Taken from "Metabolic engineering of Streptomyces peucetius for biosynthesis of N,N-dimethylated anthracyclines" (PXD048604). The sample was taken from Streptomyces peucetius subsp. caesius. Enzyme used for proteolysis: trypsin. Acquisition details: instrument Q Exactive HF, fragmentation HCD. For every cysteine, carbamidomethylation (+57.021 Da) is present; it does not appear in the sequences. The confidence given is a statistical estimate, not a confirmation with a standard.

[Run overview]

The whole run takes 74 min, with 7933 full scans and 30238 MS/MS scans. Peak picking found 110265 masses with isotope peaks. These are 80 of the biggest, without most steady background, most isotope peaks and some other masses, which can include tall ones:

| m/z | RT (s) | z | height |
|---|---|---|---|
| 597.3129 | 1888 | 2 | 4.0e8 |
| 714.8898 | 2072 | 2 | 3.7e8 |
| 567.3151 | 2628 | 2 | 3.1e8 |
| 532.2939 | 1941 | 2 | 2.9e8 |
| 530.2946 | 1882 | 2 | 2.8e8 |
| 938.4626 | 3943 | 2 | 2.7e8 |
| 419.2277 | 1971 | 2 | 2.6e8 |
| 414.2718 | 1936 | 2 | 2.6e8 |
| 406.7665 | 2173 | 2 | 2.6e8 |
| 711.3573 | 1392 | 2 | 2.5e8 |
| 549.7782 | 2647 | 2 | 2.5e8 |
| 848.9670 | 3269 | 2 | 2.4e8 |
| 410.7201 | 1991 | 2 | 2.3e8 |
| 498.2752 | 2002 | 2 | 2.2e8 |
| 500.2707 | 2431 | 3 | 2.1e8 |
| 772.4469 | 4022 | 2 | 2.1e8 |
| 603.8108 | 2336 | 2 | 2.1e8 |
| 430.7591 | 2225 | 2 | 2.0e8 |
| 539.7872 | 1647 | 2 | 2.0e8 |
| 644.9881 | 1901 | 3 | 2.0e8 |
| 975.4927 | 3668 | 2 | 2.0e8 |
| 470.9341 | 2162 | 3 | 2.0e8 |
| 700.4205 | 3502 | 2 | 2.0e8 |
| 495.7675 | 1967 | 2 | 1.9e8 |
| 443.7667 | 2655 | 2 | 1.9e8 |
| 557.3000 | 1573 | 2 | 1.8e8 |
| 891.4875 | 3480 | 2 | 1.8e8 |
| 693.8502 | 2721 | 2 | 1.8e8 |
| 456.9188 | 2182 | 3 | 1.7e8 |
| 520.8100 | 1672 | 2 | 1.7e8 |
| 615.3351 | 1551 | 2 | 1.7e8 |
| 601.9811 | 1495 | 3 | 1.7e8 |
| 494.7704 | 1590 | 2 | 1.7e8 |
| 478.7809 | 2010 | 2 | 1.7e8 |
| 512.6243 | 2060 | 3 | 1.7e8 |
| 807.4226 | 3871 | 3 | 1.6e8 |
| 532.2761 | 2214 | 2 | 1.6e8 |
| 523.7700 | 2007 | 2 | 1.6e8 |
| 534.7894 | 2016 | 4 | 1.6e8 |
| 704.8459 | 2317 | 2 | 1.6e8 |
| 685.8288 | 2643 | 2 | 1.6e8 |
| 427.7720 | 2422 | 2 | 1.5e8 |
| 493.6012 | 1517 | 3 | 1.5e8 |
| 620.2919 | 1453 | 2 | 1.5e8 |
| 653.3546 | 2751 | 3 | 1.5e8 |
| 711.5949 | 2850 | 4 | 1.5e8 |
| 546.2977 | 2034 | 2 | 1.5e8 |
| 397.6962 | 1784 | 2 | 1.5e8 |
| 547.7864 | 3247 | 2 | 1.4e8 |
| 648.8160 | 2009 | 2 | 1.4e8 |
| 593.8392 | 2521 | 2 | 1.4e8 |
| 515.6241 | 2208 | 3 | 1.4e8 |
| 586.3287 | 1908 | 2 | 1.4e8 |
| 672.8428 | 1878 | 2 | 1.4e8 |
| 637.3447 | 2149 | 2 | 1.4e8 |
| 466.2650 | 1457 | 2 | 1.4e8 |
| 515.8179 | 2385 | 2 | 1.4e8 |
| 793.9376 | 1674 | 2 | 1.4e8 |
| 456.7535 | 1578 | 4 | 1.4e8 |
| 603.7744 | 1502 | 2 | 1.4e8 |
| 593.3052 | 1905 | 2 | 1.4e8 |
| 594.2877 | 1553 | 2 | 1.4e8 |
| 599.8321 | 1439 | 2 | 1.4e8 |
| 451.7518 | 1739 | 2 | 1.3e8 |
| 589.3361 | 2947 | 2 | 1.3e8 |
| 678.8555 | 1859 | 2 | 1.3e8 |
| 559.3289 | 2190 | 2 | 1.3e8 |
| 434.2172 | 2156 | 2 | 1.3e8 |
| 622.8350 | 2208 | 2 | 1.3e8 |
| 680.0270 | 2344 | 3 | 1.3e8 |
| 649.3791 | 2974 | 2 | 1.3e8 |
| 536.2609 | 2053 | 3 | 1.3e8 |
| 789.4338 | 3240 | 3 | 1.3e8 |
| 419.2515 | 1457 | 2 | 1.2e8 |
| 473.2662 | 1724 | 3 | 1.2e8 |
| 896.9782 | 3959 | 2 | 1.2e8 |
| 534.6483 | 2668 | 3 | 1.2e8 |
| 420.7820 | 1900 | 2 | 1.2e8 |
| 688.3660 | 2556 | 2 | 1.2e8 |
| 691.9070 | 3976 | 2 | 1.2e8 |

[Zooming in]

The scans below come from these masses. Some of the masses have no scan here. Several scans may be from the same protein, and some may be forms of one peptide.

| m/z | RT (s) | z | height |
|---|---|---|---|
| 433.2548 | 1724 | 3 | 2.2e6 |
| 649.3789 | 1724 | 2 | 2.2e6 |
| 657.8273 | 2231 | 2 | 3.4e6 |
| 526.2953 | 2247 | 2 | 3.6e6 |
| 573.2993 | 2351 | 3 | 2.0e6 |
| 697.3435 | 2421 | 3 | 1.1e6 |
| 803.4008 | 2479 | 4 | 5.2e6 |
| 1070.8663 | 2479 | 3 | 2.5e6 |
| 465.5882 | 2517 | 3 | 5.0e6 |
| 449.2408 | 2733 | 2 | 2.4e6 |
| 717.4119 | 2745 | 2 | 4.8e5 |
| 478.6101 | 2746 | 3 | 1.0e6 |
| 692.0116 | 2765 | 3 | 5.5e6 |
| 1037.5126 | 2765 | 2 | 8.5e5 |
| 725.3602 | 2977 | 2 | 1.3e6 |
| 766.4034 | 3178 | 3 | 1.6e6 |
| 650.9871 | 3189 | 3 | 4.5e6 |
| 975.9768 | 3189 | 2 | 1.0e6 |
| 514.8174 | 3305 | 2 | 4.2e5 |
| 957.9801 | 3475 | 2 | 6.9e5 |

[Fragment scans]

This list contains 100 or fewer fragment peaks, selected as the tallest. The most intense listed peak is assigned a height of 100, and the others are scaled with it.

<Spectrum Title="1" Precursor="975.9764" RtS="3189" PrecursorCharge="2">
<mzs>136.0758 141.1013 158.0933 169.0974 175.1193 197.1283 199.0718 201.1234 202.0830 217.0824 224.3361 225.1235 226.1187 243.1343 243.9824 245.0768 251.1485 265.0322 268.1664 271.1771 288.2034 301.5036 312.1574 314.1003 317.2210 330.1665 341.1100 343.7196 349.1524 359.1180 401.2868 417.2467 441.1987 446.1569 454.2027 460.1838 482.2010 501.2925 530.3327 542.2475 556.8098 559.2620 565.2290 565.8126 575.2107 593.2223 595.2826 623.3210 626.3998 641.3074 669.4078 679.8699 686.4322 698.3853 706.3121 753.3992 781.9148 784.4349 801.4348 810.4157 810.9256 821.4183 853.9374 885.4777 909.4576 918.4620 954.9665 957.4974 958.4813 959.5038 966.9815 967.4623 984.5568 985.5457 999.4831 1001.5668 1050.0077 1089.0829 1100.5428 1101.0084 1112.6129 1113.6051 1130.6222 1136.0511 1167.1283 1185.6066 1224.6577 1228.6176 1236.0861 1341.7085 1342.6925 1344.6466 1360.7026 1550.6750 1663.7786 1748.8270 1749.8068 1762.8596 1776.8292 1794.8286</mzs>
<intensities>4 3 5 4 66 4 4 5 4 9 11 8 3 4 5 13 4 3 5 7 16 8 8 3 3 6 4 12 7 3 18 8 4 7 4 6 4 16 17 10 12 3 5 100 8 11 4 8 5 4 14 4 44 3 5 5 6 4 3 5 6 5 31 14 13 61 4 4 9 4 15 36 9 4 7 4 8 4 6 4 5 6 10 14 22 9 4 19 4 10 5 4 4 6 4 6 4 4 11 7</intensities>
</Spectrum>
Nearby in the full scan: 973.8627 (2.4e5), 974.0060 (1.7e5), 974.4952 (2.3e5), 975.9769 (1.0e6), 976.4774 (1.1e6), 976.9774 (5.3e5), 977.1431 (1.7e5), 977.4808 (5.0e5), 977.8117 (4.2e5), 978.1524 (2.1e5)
Call: DESGGFIDEVTDREILR, probability 0.99
Identified fragments:
158.0933,y1-NH3+
175.1193,y1+
201.1234,internal VT
202.0830,internal SGG
217.0824,a2+
225.1235,internal EI-H2O
243.1343,internal EI
245.0768,b2+
271.1771,y2-NH3+
288.2034,y2+
312.1574,internal EVT-H2O
314.1003,b3-H2O+
330.1665,internal EVT
349.1524,internal SGGF
401.2868,y3+
446.1569,b5+
501.2925,y8++
530.3327,y4+
556.8098,y9-H2O++
565.2290,a6+
565.8126,y9++
575.2107,b6-H2O+
593.2223,b6+
623.3210,y10++
669.4078,y5-NH3+
679.8699,y11++
686.4322,y5+
706.3121,b7+
753.3992,y12++
781.9148,y13++
784.4349,y6-NH3+
810.4157,y14++
853.9374,y15++
885.4777,y7-NH3+
909.4576,y16-H2O++
918.4620,y16++
966.9815,p-H2O++
967.4623,p-NH3++
984.5568,y8-NH3+
1001.5668,y8+
1112.6129,y9-H2O+
1113.6051,y9-NH3+
1130.6222,y9+
1228.6176,y10-NH3+
1341.7085,y11-NH3+
1550.6750,b14+
1748.8270,a16+
1776.8292,b16+

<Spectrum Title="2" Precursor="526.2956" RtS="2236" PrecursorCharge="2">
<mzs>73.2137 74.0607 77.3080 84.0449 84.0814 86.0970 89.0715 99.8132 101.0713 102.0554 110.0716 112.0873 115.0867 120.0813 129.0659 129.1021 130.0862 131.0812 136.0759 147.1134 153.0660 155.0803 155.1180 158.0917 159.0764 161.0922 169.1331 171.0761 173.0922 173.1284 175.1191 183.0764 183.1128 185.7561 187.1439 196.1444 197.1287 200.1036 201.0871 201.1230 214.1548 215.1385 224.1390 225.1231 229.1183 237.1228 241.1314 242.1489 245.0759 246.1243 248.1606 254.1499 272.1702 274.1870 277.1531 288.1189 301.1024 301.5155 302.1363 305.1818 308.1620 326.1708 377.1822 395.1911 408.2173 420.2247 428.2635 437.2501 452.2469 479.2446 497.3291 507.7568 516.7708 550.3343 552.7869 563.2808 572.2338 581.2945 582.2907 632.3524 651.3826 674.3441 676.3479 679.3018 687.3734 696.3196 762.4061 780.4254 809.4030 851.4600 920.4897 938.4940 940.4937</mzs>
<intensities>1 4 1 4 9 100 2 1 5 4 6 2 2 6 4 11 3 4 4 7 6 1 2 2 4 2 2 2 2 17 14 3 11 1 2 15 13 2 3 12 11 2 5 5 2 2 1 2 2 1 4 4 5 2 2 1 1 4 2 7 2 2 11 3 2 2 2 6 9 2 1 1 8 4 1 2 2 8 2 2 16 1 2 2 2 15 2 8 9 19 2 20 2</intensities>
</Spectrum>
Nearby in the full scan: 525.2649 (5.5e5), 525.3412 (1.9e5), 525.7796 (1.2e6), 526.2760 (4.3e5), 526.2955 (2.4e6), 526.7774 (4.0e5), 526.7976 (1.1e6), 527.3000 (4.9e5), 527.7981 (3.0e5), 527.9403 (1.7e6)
Call: ISAETLYVR, probability 0.99
Identified fragments:
74.0607,Imm-T
84.0449,Imm-E-H2O
86.0970,Imm-L/I
102.0554,Imm-E
112.0873,Imm-R-NH3
131.0812,internal SA-CO
136.0759,Imm-Y
158.0917,y1-NH3+
159.0764,internal SA
173.0922,internal AE-CO
173.1284,a2+
175.1191,y1+
183.0764,internal AE-H2O
183.1128,b2-H2O+
187.1439,internal TL-CO
197.1287,internal TL-H2O
201.0871,internal AE
201.1230,b2+
215.1385,internal TL
254.1499,b3-H2O+
274.1870,y2+
277.1531,internal LY
288.1189,internal SAE
302.1363,internal AET
420.2247,y3-NH3+
437.2501,y3+
550.3343,y4+
651.3826,y5+
780.4254,y6+
851.4600,y7+
920.4897,y8-H2O+
938.4940,y8+

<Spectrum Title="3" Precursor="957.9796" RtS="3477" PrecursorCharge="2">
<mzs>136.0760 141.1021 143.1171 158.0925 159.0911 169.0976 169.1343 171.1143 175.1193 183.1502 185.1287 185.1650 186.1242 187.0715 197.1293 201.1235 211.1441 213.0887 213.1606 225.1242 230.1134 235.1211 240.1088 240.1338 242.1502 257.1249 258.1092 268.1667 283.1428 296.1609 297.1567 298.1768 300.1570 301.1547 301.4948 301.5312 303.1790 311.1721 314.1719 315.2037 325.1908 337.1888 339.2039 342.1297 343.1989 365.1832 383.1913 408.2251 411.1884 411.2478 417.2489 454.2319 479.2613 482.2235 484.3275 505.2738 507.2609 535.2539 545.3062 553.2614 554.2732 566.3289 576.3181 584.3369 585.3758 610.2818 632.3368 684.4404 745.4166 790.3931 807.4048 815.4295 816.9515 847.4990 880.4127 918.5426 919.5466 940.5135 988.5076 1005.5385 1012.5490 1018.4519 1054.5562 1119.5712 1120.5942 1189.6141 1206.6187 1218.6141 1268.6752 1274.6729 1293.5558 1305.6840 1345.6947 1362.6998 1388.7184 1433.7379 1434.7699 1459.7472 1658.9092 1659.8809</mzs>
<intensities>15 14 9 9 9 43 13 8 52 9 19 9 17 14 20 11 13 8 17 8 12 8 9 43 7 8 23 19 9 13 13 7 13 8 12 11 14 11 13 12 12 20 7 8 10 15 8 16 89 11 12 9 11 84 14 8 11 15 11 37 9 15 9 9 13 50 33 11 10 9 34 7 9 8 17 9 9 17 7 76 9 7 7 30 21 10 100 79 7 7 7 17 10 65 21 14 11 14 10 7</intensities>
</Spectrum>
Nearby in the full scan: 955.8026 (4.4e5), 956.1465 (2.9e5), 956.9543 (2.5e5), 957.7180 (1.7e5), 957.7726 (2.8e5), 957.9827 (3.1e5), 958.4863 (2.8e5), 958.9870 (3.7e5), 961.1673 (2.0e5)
Call: (pyro)-QLADAAGVSNPYLSQIER, probability 0.99
Identified fragments:
136.0760,Imm-Y
158.0925,y1-NH3+
175.1193,y1+
185.1287,internal LA
187.0715,internal AD
197.1293,a2+
201.1235,internal LS
225.1242,b2+
242.1502,internal QI
258.1092,internal ADA
268.1667,a3+
296.1609,b3+
300.1570,internal LAD
383.1913,a4+
411.1884,b4+
417.2489,y3+
454.2319,a5+
482.2235,b5+
535.2539,b6-H2O+
545.3062,y4+
553.2614,b6+
610.2818,b7+
632.3368,y5+
745.4166,y6+
988.5076,y8-NH3+
1005.5385,y8+
1119.5712,y9+
1206.6187,y10+
1305.6840,y11+
1345.6947,y12-NH3+
1362.6998,y12+
1433.7379,y13+
Probable second peptide in the scan: TAGILAGLPQSVPGYSIDR/2 at m/z 958.02, with b3+ 230.1134, b4+ 343.1989, b7+ 584.3369, y7+ 807.4048, y11+ 1218.6141, y13+ 1388.7184, y14+ 1459.7472

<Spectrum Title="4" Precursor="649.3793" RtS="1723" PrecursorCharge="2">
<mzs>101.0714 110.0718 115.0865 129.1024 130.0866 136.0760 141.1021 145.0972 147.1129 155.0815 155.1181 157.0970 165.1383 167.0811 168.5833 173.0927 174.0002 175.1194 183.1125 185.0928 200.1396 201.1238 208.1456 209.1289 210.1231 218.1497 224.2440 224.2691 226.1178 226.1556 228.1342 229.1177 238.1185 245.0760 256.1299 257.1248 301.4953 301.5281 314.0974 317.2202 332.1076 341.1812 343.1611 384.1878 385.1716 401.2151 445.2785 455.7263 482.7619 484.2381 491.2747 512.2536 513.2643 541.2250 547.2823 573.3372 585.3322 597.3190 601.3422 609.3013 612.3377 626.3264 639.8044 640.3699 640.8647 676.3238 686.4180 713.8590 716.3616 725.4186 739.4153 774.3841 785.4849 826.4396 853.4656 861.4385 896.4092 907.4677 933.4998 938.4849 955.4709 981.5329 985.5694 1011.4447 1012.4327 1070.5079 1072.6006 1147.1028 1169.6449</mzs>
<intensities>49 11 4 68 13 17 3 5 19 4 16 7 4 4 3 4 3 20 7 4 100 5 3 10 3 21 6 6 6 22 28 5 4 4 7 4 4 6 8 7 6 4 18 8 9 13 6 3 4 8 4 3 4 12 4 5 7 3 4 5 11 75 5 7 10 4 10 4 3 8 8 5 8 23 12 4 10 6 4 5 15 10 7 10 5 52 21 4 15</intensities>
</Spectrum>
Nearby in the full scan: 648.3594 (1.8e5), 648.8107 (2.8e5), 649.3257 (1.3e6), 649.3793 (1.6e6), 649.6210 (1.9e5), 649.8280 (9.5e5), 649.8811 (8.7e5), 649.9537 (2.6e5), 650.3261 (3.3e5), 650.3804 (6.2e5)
Call: KPSAEVLQQVAK, probability 0.99
Identified fragments:
101.0714,Imm-Q
129.1024,y1-H2O+
130.0866,y1-NH3+
147.1129,y1+
200.1396,y2-H2O+
201.1238,y2-NH3+
208.1456,b2-H2O+
209.1289,b2-NH3+
218.1497,y2+
226.1556,b2+
238.1185,internal PSA-H2O
256.1299,internal PSA
317.2202,y3+
385.1716,internal PSAE
445.2785,y4+
482.7619,b9-NH3++
484.2381,internal PSAEV
491.2747,b9++
513.2643,b5+
573.3372,y5+
585.3322,y11++
612.3377,b6+
640.3699,p-H2O++
640.8647,p-NH3++
686.4180,y6+
725.4186,b7+
785.4849,y7+
853.4656,b8+
981.5329,b9+
985.5694,y9+
1072.6006,y10+
1169.6449,y11+

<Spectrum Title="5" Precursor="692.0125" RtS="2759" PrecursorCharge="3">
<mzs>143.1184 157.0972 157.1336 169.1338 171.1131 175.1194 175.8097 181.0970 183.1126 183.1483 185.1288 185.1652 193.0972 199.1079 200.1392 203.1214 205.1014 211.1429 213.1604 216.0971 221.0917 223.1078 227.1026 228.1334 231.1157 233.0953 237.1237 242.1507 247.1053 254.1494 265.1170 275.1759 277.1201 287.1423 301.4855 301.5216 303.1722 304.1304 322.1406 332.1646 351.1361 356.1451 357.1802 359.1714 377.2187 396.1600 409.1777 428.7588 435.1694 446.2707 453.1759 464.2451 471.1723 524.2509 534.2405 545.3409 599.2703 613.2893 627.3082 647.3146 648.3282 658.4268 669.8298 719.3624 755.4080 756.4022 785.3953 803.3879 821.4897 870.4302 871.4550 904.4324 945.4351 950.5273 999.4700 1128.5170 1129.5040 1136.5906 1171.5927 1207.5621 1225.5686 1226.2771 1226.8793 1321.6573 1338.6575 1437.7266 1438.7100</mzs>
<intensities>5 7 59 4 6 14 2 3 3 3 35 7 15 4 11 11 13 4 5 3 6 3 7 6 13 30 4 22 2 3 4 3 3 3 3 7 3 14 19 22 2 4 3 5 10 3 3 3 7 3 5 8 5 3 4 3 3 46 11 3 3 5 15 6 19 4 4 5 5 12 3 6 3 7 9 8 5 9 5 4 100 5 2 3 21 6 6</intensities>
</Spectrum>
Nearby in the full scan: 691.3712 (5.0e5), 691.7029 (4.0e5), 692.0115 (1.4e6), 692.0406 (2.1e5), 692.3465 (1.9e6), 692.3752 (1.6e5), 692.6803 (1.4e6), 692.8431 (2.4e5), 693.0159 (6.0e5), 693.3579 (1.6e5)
Call: ALGYTMVLPEEDKYSTTR, probability 0.99
Identified fragments:
143.1184,internal LG-CO
157.1336,a2+
171.1131,internal LG
175.1194,y1+
183.1483,internal LP-CO
185.1288,b2+
185.1652,internal VL-CO
193.0972,internal GY-CO
199.1079,internal PE-CO
203.1214,internal MV-CO
205.1014,internal TM-CO
211.1429,internal LP
213.1604,internal VL
221.0917,internal GY
227.1026,internal PE
231.1157,internal MV
233.0953,internal TM
237.1237,internal YT-CO
242.1507,b3+
247.1053,internal YT-H2O
265.1170,internal YT
304.1304,internal GYT-H2O
322.1406,internal GYT
332.1646,internal TMV
356.1451,internal PEE
377.2187,y3+
396.1600,internal YTM
464.2451,y4+
471.1723,internal PEED
599.2703,internal PEEDK
613.2893,y10++
627.3082,y5+
669.8298,y11++
719.3624,y12++
755.4080,y6+
870.4302,y7+
945.4351,y16++
999.4700,y8+
1128.5170,y9+
1207.5621,y10-H2O+
1225.5686,y10+
1338.6575,y11+
1437.7266,y12+

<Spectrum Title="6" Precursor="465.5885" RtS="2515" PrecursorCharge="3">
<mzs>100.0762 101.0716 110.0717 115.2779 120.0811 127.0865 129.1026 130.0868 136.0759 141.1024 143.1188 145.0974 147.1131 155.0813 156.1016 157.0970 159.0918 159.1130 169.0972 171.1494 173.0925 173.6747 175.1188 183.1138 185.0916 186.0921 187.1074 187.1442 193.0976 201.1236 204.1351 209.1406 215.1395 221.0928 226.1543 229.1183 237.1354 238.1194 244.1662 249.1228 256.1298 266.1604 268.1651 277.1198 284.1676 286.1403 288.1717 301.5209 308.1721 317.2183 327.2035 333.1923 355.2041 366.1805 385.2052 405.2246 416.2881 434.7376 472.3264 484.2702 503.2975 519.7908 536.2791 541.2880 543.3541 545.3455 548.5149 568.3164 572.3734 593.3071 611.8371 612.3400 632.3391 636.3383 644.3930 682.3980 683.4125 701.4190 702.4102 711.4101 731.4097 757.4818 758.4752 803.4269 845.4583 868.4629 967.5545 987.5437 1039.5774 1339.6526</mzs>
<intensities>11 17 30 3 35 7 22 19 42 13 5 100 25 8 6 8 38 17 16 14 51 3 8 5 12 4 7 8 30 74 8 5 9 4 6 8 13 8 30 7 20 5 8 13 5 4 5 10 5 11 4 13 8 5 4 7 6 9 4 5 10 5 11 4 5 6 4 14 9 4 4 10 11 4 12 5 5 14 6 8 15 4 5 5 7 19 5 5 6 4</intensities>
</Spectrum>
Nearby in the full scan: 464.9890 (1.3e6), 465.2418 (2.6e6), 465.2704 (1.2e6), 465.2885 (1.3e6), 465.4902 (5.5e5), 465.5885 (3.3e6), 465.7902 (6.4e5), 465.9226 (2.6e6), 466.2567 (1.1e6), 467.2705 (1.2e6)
Call: TASPAVHVEGLWK, probability 0.99
Identified fragments:
110.0717,Imm-H
129.1026,y1-H2O+
130.0868,y1-NH3+
145.0974,a2+
147.1131,y1+
155.0813,b2-H2O+
159.0918,Imm-W
173.0925,b2+
238.1194,internal ASP-H2O
256.1298,internal ASP
268.1651,internal PAV
286.1403,internal VEG
308.1721,internal AVH
333.1923,y2+
366.1805,internal HVE
405.2246,internal PAVH
434.7376,y7++
484.2702,y8++
503.2975,y4+
519.7908,y9++
568.3164,y10++
611.8371,y11++
632.3391,y5+
731.4097,y6+
868.4629,y7+

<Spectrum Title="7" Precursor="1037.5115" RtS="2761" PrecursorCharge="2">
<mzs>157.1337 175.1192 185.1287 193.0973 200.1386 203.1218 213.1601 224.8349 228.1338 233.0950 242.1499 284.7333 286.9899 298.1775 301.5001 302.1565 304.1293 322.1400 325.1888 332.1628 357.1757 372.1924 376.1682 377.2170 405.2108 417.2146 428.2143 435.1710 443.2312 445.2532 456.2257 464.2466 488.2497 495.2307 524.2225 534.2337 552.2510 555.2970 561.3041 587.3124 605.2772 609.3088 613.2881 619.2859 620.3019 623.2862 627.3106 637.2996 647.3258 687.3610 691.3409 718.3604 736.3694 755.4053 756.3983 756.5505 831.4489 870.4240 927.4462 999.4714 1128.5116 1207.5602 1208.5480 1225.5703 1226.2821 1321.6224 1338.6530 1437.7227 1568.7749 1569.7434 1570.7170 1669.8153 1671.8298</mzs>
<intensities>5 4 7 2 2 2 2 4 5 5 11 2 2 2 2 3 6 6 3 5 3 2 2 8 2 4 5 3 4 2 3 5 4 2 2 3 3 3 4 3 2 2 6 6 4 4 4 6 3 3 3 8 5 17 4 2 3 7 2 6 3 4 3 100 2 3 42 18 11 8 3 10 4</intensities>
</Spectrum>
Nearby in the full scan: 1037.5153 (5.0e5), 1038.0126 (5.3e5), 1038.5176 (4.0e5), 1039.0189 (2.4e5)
The same neutral mass as scan 5, at another charge and at about the same time. Recurring here: scan 5's y6+, y7+, y8+, y9+, y10+, y10++, y11+ and y12+.
Call: ALGYTMVLPEEDKYSTTR, probability 0.99
Identified fragments:
157.1337,a2+
175.1192,y1+
185.1287,b2+
213.1601,internal VL
233.0950,internal TM
242.1499,b3+
304.1293,internal GYT-H2O
322.1400,internal GYT
332.1628,internal TMV
377.2170,y3+
405.2108,b4+
464.2466,y4+
488.2497,b5-H2O+
495.2307,internal YTMV
609.3088,a6+
613.2881,y10++
619.2859,b6-H2O+
627.3106,y5+
637.2996,b6+
718.3604,b7-H2O+
736.3694,b7+
755.4053,y6+
831.4489,b8-H2O+
870.4240,y7+
999.4714,y8+
1128.5116,y9+
1207.5602,y10-H2O+
1208.5480,y10-NH3+
1225.5703,y10+
1321.6224,y11-NH3+
1338.6530,y11+
1437.7227,y12+
1568.7749,y13+
1669.8153,y14+

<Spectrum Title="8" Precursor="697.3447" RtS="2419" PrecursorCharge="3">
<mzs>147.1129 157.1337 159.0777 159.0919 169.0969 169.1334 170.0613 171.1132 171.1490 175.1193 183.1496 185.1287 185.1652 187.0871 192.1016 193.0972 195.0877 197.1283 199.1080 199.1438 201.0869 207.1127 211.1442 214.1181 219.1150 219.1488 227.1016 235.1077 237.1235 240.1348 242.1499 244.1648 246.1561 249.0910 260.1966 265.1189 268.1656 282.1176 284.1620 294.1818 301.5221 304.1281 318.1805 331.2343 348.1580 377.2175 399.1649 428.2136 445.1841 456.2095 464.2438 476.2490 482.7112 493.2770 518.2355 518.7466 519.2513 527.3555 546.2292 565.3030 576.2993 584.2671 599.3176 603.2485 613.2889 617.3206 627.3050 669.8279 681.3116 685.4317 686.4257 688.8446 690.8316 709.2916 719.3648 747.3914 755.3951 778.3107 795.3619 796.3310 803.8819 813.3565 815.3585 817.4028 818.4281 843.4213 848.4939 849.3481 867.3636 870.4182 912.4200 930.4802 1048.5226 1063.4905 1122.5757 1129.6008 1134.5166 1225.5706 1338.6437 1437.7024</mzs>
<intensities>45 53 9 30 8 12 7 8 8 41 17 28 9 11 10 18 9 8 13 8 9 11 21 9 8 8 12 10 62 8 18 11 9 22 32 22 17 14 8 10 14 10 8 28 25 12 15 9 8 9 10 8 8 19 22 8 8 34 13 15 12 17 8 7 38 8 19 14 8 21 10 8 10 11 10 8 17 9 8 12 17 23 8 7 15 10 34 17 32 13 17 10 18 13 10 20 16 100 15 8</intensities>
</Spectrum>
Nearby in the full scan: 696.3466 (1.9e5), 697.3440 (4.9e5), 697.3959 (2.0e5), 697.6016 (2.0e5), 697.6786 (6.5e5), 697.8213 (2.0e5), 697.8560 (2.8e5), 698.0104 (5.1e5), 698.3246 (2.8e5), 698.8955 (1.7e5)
Compared with scan 5, the neutral mass is about 16.00 Da heavier. The peaks in common include scan 5's y6+, y7+, y10+, y10++, y11+, y11++, y12+ and y12++.
Call: ALGYTM(ox)VLPEEDKYSTTR, probability 0.99
Identified fragments:
157.1337,a2+
175.1193,y1+
185.1287,b2+
242.1499,b3+
348.1580,internal TM(ox)V
377.2175,y3+
464.2438,y4+
613.2889,y10++
627.3050,y5+
669.8279,y11++
719.3648,y12++
755.3951,y6+
843.4213,y14++
870.4182,y7+
1225.5706,y10+
1338.6437,y11+
1437.7024,y12+

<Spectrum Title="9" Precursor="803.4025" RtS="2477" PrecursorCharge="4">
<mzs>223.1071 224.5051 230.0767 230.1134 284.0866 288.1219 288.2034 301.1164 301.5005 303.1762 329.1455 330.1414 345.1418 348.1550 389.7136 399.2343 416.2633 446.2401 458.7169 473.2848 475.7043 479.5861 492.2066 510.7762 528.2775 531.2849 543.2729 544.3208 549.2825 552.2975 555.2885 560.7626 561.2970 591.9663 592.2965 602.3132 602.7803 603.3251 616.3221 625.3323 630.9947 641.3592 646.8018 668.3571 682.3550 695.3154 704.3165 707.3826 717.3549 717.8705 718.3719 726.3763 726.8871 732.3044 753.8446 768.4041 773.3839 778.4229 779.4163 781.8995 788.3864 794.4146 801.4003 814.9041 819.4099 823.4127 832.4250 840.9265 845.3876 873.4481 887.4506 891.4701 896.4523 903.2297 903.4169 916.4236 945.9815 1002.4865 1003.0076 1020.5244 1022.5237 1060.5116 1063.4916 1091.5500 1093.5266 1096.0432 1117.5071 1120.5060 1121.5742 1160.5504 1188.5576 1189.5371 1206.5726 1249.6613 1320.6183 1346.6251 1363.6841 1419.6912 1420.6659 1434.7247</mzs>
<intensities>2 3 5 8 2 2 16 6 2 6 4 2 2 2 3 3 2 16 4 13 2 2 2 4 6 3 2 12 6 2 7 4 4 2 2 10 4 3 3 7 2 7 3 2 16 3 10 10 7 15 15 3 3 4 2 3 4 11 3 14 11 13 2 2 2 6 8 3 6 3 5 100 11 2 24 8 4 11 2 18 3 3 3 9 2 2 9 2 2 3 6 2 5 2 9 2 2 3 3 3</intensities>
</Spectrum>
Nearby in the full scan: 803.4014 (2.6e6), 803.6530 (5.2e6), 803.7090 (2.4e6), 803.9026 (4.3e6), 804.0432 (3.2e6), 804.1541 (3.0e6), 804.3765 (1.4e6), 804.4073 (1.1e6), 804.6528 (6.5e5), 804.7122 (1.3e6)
Call: RIEELHLETQNAQTQVNDAEPSYAGLGAR, probability 0.99
Identified fragments:
230.0767,internal ND
230.1134,internal TQ
301.1164,internal NDA
303.1762,y3+
329.1455,internal VND
348.1550,internal PSY
389.7136,b6++
399.2343,b3+
416.2633,y4+
446.2401,y9++
473.2848,y5+
510.7762,b8++
528.2775,b4+
544.3208,y6+
552.2975,b9-H2O++
555.2885,b14+++
561.2970,b9++
616.3221,b10-H2O++
625.3323,b10++
630.9947,b16+++
641.3592,b5+
682.3550,b11++
707.3826,y7+
717.8705,b12++
718.3719,b12++ 13C
773.3839,b13-NH3++
778.4229,b6+
781.8995,b13++
794.4146,y8+
823.4127,b14-H2O++
832.4250,b14++
873.4481,y9-H2O+
887.4506,b15-H2O++
891.4701,y9+
896.4523,b15++
945.9815,b16++
1002.4865,y10-H2O+
1003.0076,b17++
1020.5244,y10+
1060.5116,b18++
1091.5500,y11+
1096.0432,b19++
1121.5742,b9+
1160.5504,b20++
1188.5576,y12-H2O+
1189.5371,y12-NH3+
1206.5726,y12+
1249.6613,b10+
1320.6183,y13+
1363.6841,b11+
1419.6912,y14+
1434.7247,b12+

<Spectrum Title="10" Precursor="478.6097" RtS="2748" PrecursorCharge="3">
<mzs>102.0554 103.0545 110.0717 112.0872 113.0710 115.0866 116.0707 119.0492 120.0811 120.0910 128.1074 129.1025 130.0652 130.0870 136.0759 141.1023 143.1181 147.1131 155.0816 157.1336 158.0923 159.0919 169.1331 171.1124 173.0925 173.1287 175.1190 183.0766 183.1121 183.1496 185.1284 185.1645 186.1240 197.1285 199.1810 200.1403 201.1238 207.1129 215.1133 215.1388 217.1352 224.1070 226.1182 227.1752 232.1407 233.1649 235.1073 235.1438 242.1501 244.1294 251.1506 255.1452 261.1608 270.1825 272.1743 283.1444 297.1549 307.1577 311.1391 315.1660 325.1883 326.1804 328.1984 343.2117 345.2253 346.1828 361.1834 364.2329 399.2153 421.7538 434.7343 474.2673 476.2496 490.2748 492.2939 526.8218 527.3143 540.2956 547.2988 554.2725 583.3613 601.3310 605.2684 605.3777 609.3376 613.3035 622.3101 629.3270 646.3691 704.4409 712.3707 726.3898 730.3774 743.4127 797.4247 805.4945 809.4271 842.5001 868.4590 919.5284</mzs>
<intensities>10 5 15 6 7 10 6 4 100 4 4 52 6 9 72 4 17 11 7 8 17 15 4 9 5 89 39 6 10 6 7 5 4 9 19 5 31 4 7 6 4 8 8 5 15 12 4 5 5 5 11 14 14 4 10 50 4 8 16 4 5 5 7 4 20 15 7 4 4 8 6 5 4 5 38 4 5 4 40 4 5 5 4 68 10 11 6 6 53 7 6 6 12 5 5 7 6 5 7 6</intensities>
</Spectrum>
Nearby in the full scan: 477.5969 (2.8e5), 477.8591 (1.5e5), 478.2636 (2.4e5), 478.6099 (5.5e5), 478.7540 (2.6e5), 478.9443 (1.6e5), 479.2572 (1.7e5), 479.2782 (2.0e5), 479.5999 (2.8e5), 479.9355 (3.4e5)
Call: SLADKNTVLFLGR, probability 0.99
Identified fragments:
112.0872,Imm-R-NH3
120.0811,Imm-F
158.0923,y1-NH3+
173.1287,a2+
175.1190,y1+
183.1121,b2-H2O+
201.1238,b2+
215.1133,y2-NH3+
232.1407,y2+
315.1660,b6++
328.1984,y3-NH3+
345.2253,y3+
492.2939,y4+
601.3310,a6+
605.3777,y5+
629.3270,b6+
704.4409,y6+
712.3707,b7-H2O+
730.3774,b7+
805.4945,y7+

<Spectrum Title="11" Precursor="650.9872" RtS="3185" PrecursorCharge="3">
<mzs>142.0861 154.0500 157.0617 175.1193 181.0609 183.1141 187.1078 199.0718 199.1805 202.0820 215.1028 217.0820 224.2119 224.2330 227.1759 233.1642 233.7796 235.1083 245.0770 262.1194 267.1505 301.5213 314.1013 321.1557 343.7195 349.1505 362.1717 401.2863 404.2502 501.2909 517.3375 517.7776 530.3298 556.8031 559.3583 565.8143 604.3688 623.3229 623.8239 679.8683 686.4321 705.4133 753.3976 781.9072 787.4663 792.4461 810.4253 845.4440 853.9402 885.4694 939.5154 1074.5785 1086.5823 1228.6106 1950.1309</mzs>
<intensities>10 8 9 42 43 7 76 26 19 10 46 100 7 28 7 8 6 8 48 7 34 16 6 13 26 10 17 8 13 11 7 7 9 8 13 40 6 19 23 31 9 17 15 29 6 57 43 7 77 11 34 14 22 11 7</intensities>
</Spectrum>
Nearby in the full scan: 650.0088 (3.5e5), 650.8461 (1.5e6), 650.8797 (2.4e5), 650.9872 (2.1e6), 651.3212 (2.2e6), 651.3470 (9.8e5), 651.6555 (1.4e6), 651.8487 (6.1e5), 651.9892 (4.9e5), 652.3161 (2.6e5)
Same neutral mass as scan 1, in a different charge state and at about the same time. The peaks in common include scan 1's y8++, y9++, y10++, y11++, y12++, y13++, y14++ and y15++.
Call: DESGGFIDEVTDREILR, probability 0.99
Identified fragments:
175.1193,y1+
199.1805,internal IL-CO
202.0820,internal SGG
217.0820,a2+
227.1759,internal IL
245.0770,b2+
262.1194,internal GGF
314.1013,b3-H2O+
343.7195,y5++
349.1505,internal SGGF
401.2863,y3+
501.2909,y8++
530.3298,y4+
556.8031,y9-H2O++
565.8143,y9++
623.3229,y10++
623.8239,y10++ 13C
679.8683,y11++
686.4321,y5+
753.3976,y12++
781.9072,y13++
810.4253,y14++
853.9402,y15++
1228.6106,y10-NH3+
Probable second peptide in the scan: DVFFSTSLGTVK/2 at m/z 650.84, with b2+ 215.1028, b3+ 362.1717, y4+ 404.2502, y5+ 517.3375, y6+ 604.3688, y7+ 705.4133, y8+ 792.4461, y9+ 939.5154, y10+ 1086.5823

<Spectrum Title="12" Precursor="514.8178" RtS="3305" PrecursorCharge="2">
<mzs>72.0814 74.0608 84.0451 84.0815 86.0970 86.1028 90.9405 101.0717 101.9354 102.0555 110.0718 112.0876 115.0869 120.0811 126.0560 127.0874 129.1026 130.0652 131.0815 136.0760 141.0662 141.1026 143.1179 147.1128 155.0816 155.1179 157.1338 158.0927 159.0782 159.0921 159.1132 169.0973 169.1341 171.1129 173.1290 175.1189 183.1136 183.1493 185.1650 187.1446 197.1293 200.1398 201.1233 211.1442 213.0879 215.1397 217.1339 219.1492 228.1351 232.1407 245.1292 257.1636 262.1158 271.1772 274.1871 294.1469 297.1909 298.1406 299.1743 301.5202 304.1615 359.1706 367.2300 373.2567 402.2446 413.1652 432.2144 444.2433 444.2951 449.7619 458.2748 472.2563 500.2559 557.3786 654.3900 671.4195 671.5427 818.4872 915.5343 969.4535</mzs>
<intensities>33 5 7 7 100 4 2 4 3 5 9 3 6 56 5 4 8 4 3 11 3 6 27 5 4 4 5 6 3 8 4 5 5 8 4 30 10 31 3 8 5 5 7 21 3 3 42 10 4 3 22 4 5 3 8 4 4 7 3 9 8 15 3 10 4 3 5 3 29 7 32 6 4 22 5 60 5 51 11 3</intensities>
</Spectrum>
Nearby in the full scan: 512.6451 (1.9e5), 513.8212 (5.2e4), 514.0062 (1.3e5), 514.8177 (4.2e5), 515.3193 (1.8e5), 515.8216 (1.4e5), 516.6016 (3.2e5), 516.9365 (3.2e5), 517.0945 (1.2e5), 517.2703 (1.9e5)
Call: LPFNLAVVR, probability 0.99
Identified fragments:
72.0814,Imm-V
86.0970,Imm-L/I
112.0876,Imm-R-NH3
120.0811,Imm-F
143.1179,internal AV-CO
158.0927,y1-NH3+
171.1129,internal AV
175.1189,y1+
183.1493,a2+
200.1398,internal NL-CO
211.1442,b2+
217.1339,internal PF-CO
228.1351,internal NL
245.1292,internal PF
257.1636,y2-NH3+
274.1871,y2+
359.1706,internal PFN
373.2567,y3+
444.2951,y4+
449.7619,y8-NH3++
458.2748,y8++
472.2563,b4+
557.3786,y5+
654.3900,y6-NH3+
671.4195,y6+
818.4872,y7+
915.5343,y8+

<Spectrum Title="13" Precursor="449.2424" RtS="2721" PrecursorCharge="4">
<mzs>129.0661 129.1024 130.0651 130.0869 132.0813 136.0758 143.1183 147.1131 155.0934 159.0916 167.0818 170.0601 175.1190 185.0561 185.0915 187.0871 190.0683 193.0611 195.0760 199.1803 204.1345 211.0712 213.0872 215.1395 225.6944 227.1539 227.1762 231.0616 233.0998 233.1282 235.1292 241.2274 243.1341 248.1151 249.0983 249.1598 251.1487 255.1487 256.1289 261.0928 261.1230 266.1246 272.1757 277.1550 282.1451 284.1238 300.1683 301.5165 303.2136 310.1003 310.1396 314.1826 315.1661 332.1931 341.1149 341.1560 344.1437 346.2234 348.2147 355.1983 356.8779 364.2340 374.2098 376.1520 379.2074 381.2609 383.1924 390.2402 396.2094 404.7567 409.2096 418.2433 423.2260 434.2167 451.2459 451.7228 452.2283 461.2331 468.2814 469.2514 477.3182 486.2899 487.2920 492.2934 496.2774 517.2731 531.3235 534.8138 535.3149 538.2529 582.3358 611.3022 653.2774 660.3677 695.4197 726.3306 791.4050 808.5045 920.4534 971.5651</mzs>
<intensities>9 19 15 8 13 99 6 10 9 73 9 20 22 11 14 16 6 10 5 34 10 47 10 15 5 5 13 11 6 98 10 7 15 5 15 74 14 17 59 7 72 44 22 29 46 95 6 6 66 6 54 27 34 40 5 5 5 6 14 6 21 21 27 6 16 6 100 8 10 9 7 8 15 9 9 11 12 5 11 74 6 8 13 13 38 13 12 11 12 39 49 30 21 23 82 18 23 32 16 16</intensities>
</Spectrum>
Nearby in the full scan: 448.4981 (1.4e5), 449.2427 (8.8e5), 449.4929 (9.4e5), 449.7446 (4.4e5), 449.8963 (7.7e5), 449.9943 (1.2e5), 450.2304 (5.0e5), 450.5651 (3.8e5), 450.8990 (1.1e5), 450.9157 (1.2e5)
Call: no reliable match
Several fragments fit a peptide of similar m/z: GAWLEMEIDKR/3 at m/z 449.90, with b2+ 129.0661, y1+ 175.1190, y2+ 303.2136, y3+ 418.2433, y4+ 531.3235, y5+ 660.3677, y6+ 791.4050, y7+ 920.4534

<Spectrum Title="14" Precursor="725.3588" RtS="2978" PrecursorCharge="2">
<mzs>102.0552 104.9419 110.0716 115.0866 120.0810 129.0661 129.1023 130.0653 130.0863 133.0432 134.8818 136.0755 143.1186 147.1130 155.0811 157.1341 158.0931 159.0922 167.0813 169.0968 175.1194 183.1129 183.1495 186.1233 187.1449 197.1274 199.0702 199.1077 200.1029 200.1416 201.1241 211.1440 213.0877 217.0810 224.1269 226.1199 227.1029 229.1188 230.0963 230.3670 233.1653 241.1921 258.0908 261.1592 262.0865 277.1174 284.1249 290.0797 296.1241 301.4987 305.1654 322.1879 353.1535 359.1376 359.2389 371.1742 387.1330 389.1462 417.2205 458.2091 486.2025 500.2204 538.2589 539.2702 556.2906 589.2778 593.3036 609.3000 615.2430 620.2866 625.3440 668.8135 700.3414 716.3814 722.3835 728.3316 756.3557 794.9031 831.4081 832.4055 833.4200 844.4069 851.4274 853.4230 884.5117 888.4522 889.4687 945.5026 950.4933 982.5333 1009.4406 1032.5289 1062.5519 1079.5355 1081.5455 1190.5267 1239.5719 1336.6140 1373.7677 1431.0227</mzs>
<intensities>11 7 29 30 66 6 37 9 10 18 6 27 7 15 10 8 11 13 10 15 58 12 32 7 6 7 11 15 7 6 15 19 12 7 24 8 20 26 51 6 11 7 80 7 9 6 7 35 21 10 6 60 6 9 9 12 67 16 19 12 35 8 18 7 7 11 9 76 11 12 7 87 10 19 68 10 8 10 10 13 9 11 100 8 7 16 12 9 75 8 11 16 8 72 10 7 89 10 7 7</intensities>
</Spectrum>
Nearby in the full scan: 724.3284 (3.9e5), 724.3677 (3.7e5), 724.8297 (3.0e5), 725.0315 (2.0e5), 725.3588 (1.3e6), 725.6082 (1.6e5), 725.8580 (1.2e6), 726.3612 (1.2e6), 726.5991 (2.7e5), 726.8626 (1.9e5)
Call: IPCEVELASEFR, probability 0.99
Identified fragments:
102.0552,Imm-E
120.0810,Imm-F
133.0432,Imm-C(cam)
158.0931,y1-NH3+
175.1194,y1+
183.1495,a2+
199.0702,internal SE-H2O
201.1241,internal EV-CO
211.1440,b2+
217.0810,internal SE
229.1188,internal EV
230.0963,internal PC-CO
258.0908,internal PC
262.0865,internal CE-CO
277.1174,internal EF
290.0797,internal CE
322.1879,y2+
371.1742,b3+
387.1330,internal PCE
389.1462,internal CEV
486.2025,internal PCEV
500.2204,b4+
538.2589,y4+
609.3000,y5+
615.2430,internal PCEVE
620.2866,y10++
668.8135,y11++
722.3835,y6+
728.3316,b6+
833.4200,y7-H2O+
851.4274,y7+
950.4933,y8+
1079.5355,y9+
1239.5719,y10+
1336.6140,y11+

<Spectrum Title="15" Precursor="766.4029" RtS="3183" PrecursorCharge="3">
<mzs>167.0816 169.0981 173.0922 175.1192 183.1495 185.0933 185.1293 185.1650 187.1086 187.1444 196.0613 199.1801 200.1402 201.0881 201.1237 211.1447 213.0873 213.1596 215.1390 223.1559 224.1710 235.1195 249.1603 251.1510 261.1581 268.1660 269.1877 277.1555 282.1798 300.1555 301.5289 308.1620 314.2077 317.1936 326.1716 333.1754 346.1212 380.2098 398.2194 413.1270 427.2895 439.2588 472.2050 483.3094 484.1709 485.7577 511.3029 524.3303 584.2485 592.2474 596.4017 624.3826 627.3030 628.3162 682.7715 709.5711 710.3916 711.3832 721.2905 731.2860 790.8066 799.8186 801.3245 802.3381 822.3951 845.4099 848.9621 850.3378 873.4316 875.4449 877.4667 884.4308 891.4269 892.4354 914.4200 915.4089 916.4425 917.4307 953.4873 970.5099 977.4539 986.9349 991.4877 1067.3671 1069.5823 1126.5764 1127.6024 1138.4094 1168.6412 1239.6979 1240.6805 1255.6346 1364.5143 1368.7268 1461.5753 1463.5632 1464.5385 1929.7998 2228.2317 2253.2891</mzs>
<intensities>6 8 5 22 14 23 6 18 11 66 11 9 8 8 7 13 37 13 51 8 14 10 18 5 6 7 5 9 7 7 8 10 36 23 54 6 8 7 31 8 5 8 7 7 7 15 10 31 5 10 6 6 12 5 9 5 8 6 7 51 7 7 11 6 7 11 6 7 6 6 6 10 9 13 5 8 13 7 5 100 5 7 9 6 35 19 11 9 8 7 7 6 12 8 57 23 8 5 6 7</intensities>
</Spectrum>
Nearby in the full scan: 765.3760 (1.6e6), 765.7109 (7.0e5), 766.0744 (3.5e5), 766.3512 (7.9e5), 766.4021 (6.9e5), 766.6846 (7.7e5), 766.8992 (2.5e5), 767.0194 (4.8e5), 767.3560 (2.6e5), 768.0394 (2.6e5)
Call: TIVIAEEGDEAVVPYADHLVR picked at isotope +1, probability 0.99
Identified fragments:
175.1192,y1+
187.1444,a2+
215.1390,b2+
300.1555,internal EAV
314.2077,b3+
427.2895,b4+
485.7577,y8++
524.3303,y4+
584.2485,internal PYADH
710.3916,y6+
891.4269,y16-NH3++
953.4873,y8-NH3+
970.5099,y8+
1069.5823,y9+
1168.6412,y10+
1239.6979,y11+
1368.7268,y12+

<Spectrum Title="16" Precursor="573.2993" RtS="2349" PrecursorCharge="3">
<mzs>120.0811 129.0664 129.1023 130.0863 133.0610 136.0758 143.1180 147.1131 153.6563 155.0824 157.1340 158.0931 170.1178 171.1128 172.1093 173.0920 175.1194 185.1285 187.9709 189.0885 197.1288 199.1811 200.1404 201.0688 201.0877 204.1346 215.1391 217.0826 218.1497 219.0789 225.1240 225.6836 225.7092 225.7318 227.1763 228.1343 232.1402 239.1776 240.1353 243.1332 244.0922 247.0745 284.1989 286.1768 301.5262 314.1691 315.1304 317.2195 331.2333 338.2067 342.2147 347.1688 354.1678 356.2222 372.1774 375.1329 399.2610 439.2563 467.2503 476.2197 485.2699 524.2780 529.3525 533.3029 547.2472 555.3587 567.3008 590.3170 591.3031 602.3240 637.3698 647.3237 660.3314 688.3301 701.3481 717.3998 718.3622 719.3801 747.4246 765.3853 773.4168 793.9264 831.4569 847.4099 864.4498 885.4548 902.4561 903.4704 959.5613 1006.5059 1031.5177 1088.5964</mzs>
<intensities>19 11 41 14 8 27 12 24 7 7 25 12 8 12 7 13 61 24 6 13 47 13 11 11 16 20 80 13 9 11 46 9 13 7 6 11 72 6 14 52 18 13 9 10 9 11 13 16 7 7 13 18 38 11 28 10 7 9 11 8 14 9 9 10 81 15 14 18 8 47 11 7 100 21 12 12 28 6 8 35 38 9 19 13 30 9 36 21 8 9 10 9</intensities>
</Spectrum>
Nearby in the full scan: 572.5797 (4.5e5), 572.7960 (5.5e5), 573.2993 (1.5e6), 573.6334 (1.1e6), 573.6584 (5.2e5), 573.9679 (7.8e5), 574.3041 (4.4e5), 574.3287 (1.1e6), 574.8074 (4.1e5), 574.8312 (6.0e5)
Call: MDQAALEKLQSGELGK, probability 0.90
Identified fragments:
129.1023,y1-H2O+
130.0863,y1-NH3+
147.1131,y1+
204.1346,y2+
219.0789,a2+
247.0745,b2+
317.2195,y3+
375.1329,b3+
485.2699,y5-H2O+
567.3008,p-H2O+++
590.3170,y6+
701.3481,b13++
793.9264,y15++
831.4569,y8+
959.5613,y9+
1088.5964,y10+
Probable second peptide in the scan: ELEIIAEDGR/2 at m/z 572.80, with y1+ 175.1194, y2+ 232.1402, b2+ 243.1332, y3+ 347.1688, b3+ 372.1774, y5+ 547.2472, y6+ 660.3314, y7+ 773.4168, y8+ 902.4561

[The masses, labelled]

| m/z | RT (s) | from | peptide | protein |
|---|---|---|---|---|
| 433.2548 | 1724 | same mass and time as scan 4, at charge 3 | KPSAEVLQQVAK | Helix-turn-helix domain-containing protein (A0ABY6IB67) |
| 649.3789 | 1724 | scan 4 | KPSAEVLQQVAK | Helix-turn-helix domain-containing protein (A0ABY6IB67) |
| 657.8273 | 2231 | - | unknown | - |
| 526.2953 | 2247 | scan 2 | ISAETLYVR | Helix-turn-helix domain-containing protein (A0ABY6IB67) |
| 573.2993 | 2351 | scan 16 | MDQAALEKLQSGELGK | - |
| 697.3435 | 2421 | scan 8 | ALGYTM(ox)VLPEEDKYSTTR | - |
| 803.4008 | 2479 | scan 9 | RIEELHLETQNAQTQVNDAEPSYAGLGAR | - |
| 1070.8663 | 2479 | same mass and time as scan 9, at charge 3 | RIEELHLETQNAQTQVNDAEPSYAGLGAR | - |
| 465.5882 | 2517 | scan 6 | TASPAVHVEGLWK | - |
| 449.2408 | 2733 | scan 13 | unknown | - |
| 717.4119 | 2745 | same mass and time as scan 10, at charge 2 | SLADKNTVLFLGR | glmS |
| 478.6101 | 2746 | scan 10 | SLADKNTVLFLGR | glmS |
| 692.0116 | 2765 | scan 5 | ALGYTMVLPEEDKYSTTR | - |
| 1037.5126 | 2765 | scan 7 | ALGYTMVLPEEDKYSTTR | - |
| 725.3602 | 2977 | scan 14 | IPCEVELASEFR | glmS |
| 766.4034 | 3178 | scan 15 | TIVIAEEGDEAVVPYADHLVR picked at isotope +1 | glmS |
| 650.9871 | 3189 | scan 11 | DESGGFIDEVTDREILR | - |
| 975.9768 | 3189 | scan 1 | DESGGFIDEVTDREILR | - |
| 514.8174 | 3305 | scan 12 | LPFNLAVVR | - |
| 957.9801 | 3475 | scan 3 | (pyro)-QLADAAGVSNPYLSQIER | Helix-turn-helix domain-containing protein (A0ABY6IB67) |

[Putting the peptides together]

- Scans 2, 3 and 4: 3 peptides of Helix-turn-helix domain-containing protein (OGH68_16725, A0ABY6IB67). These scans cover residues 26-43, 47-58 and 62-70 of its 159 residues.
- Scans 10, 14 and 15: 3 peptides of Glutamine--fructose-6-phosphate aminotransferase [isomerizing] (glmS, A0ABY6IDC7). These scans cover residues 323-334, 463-475 and 550-570 of its 615 residues.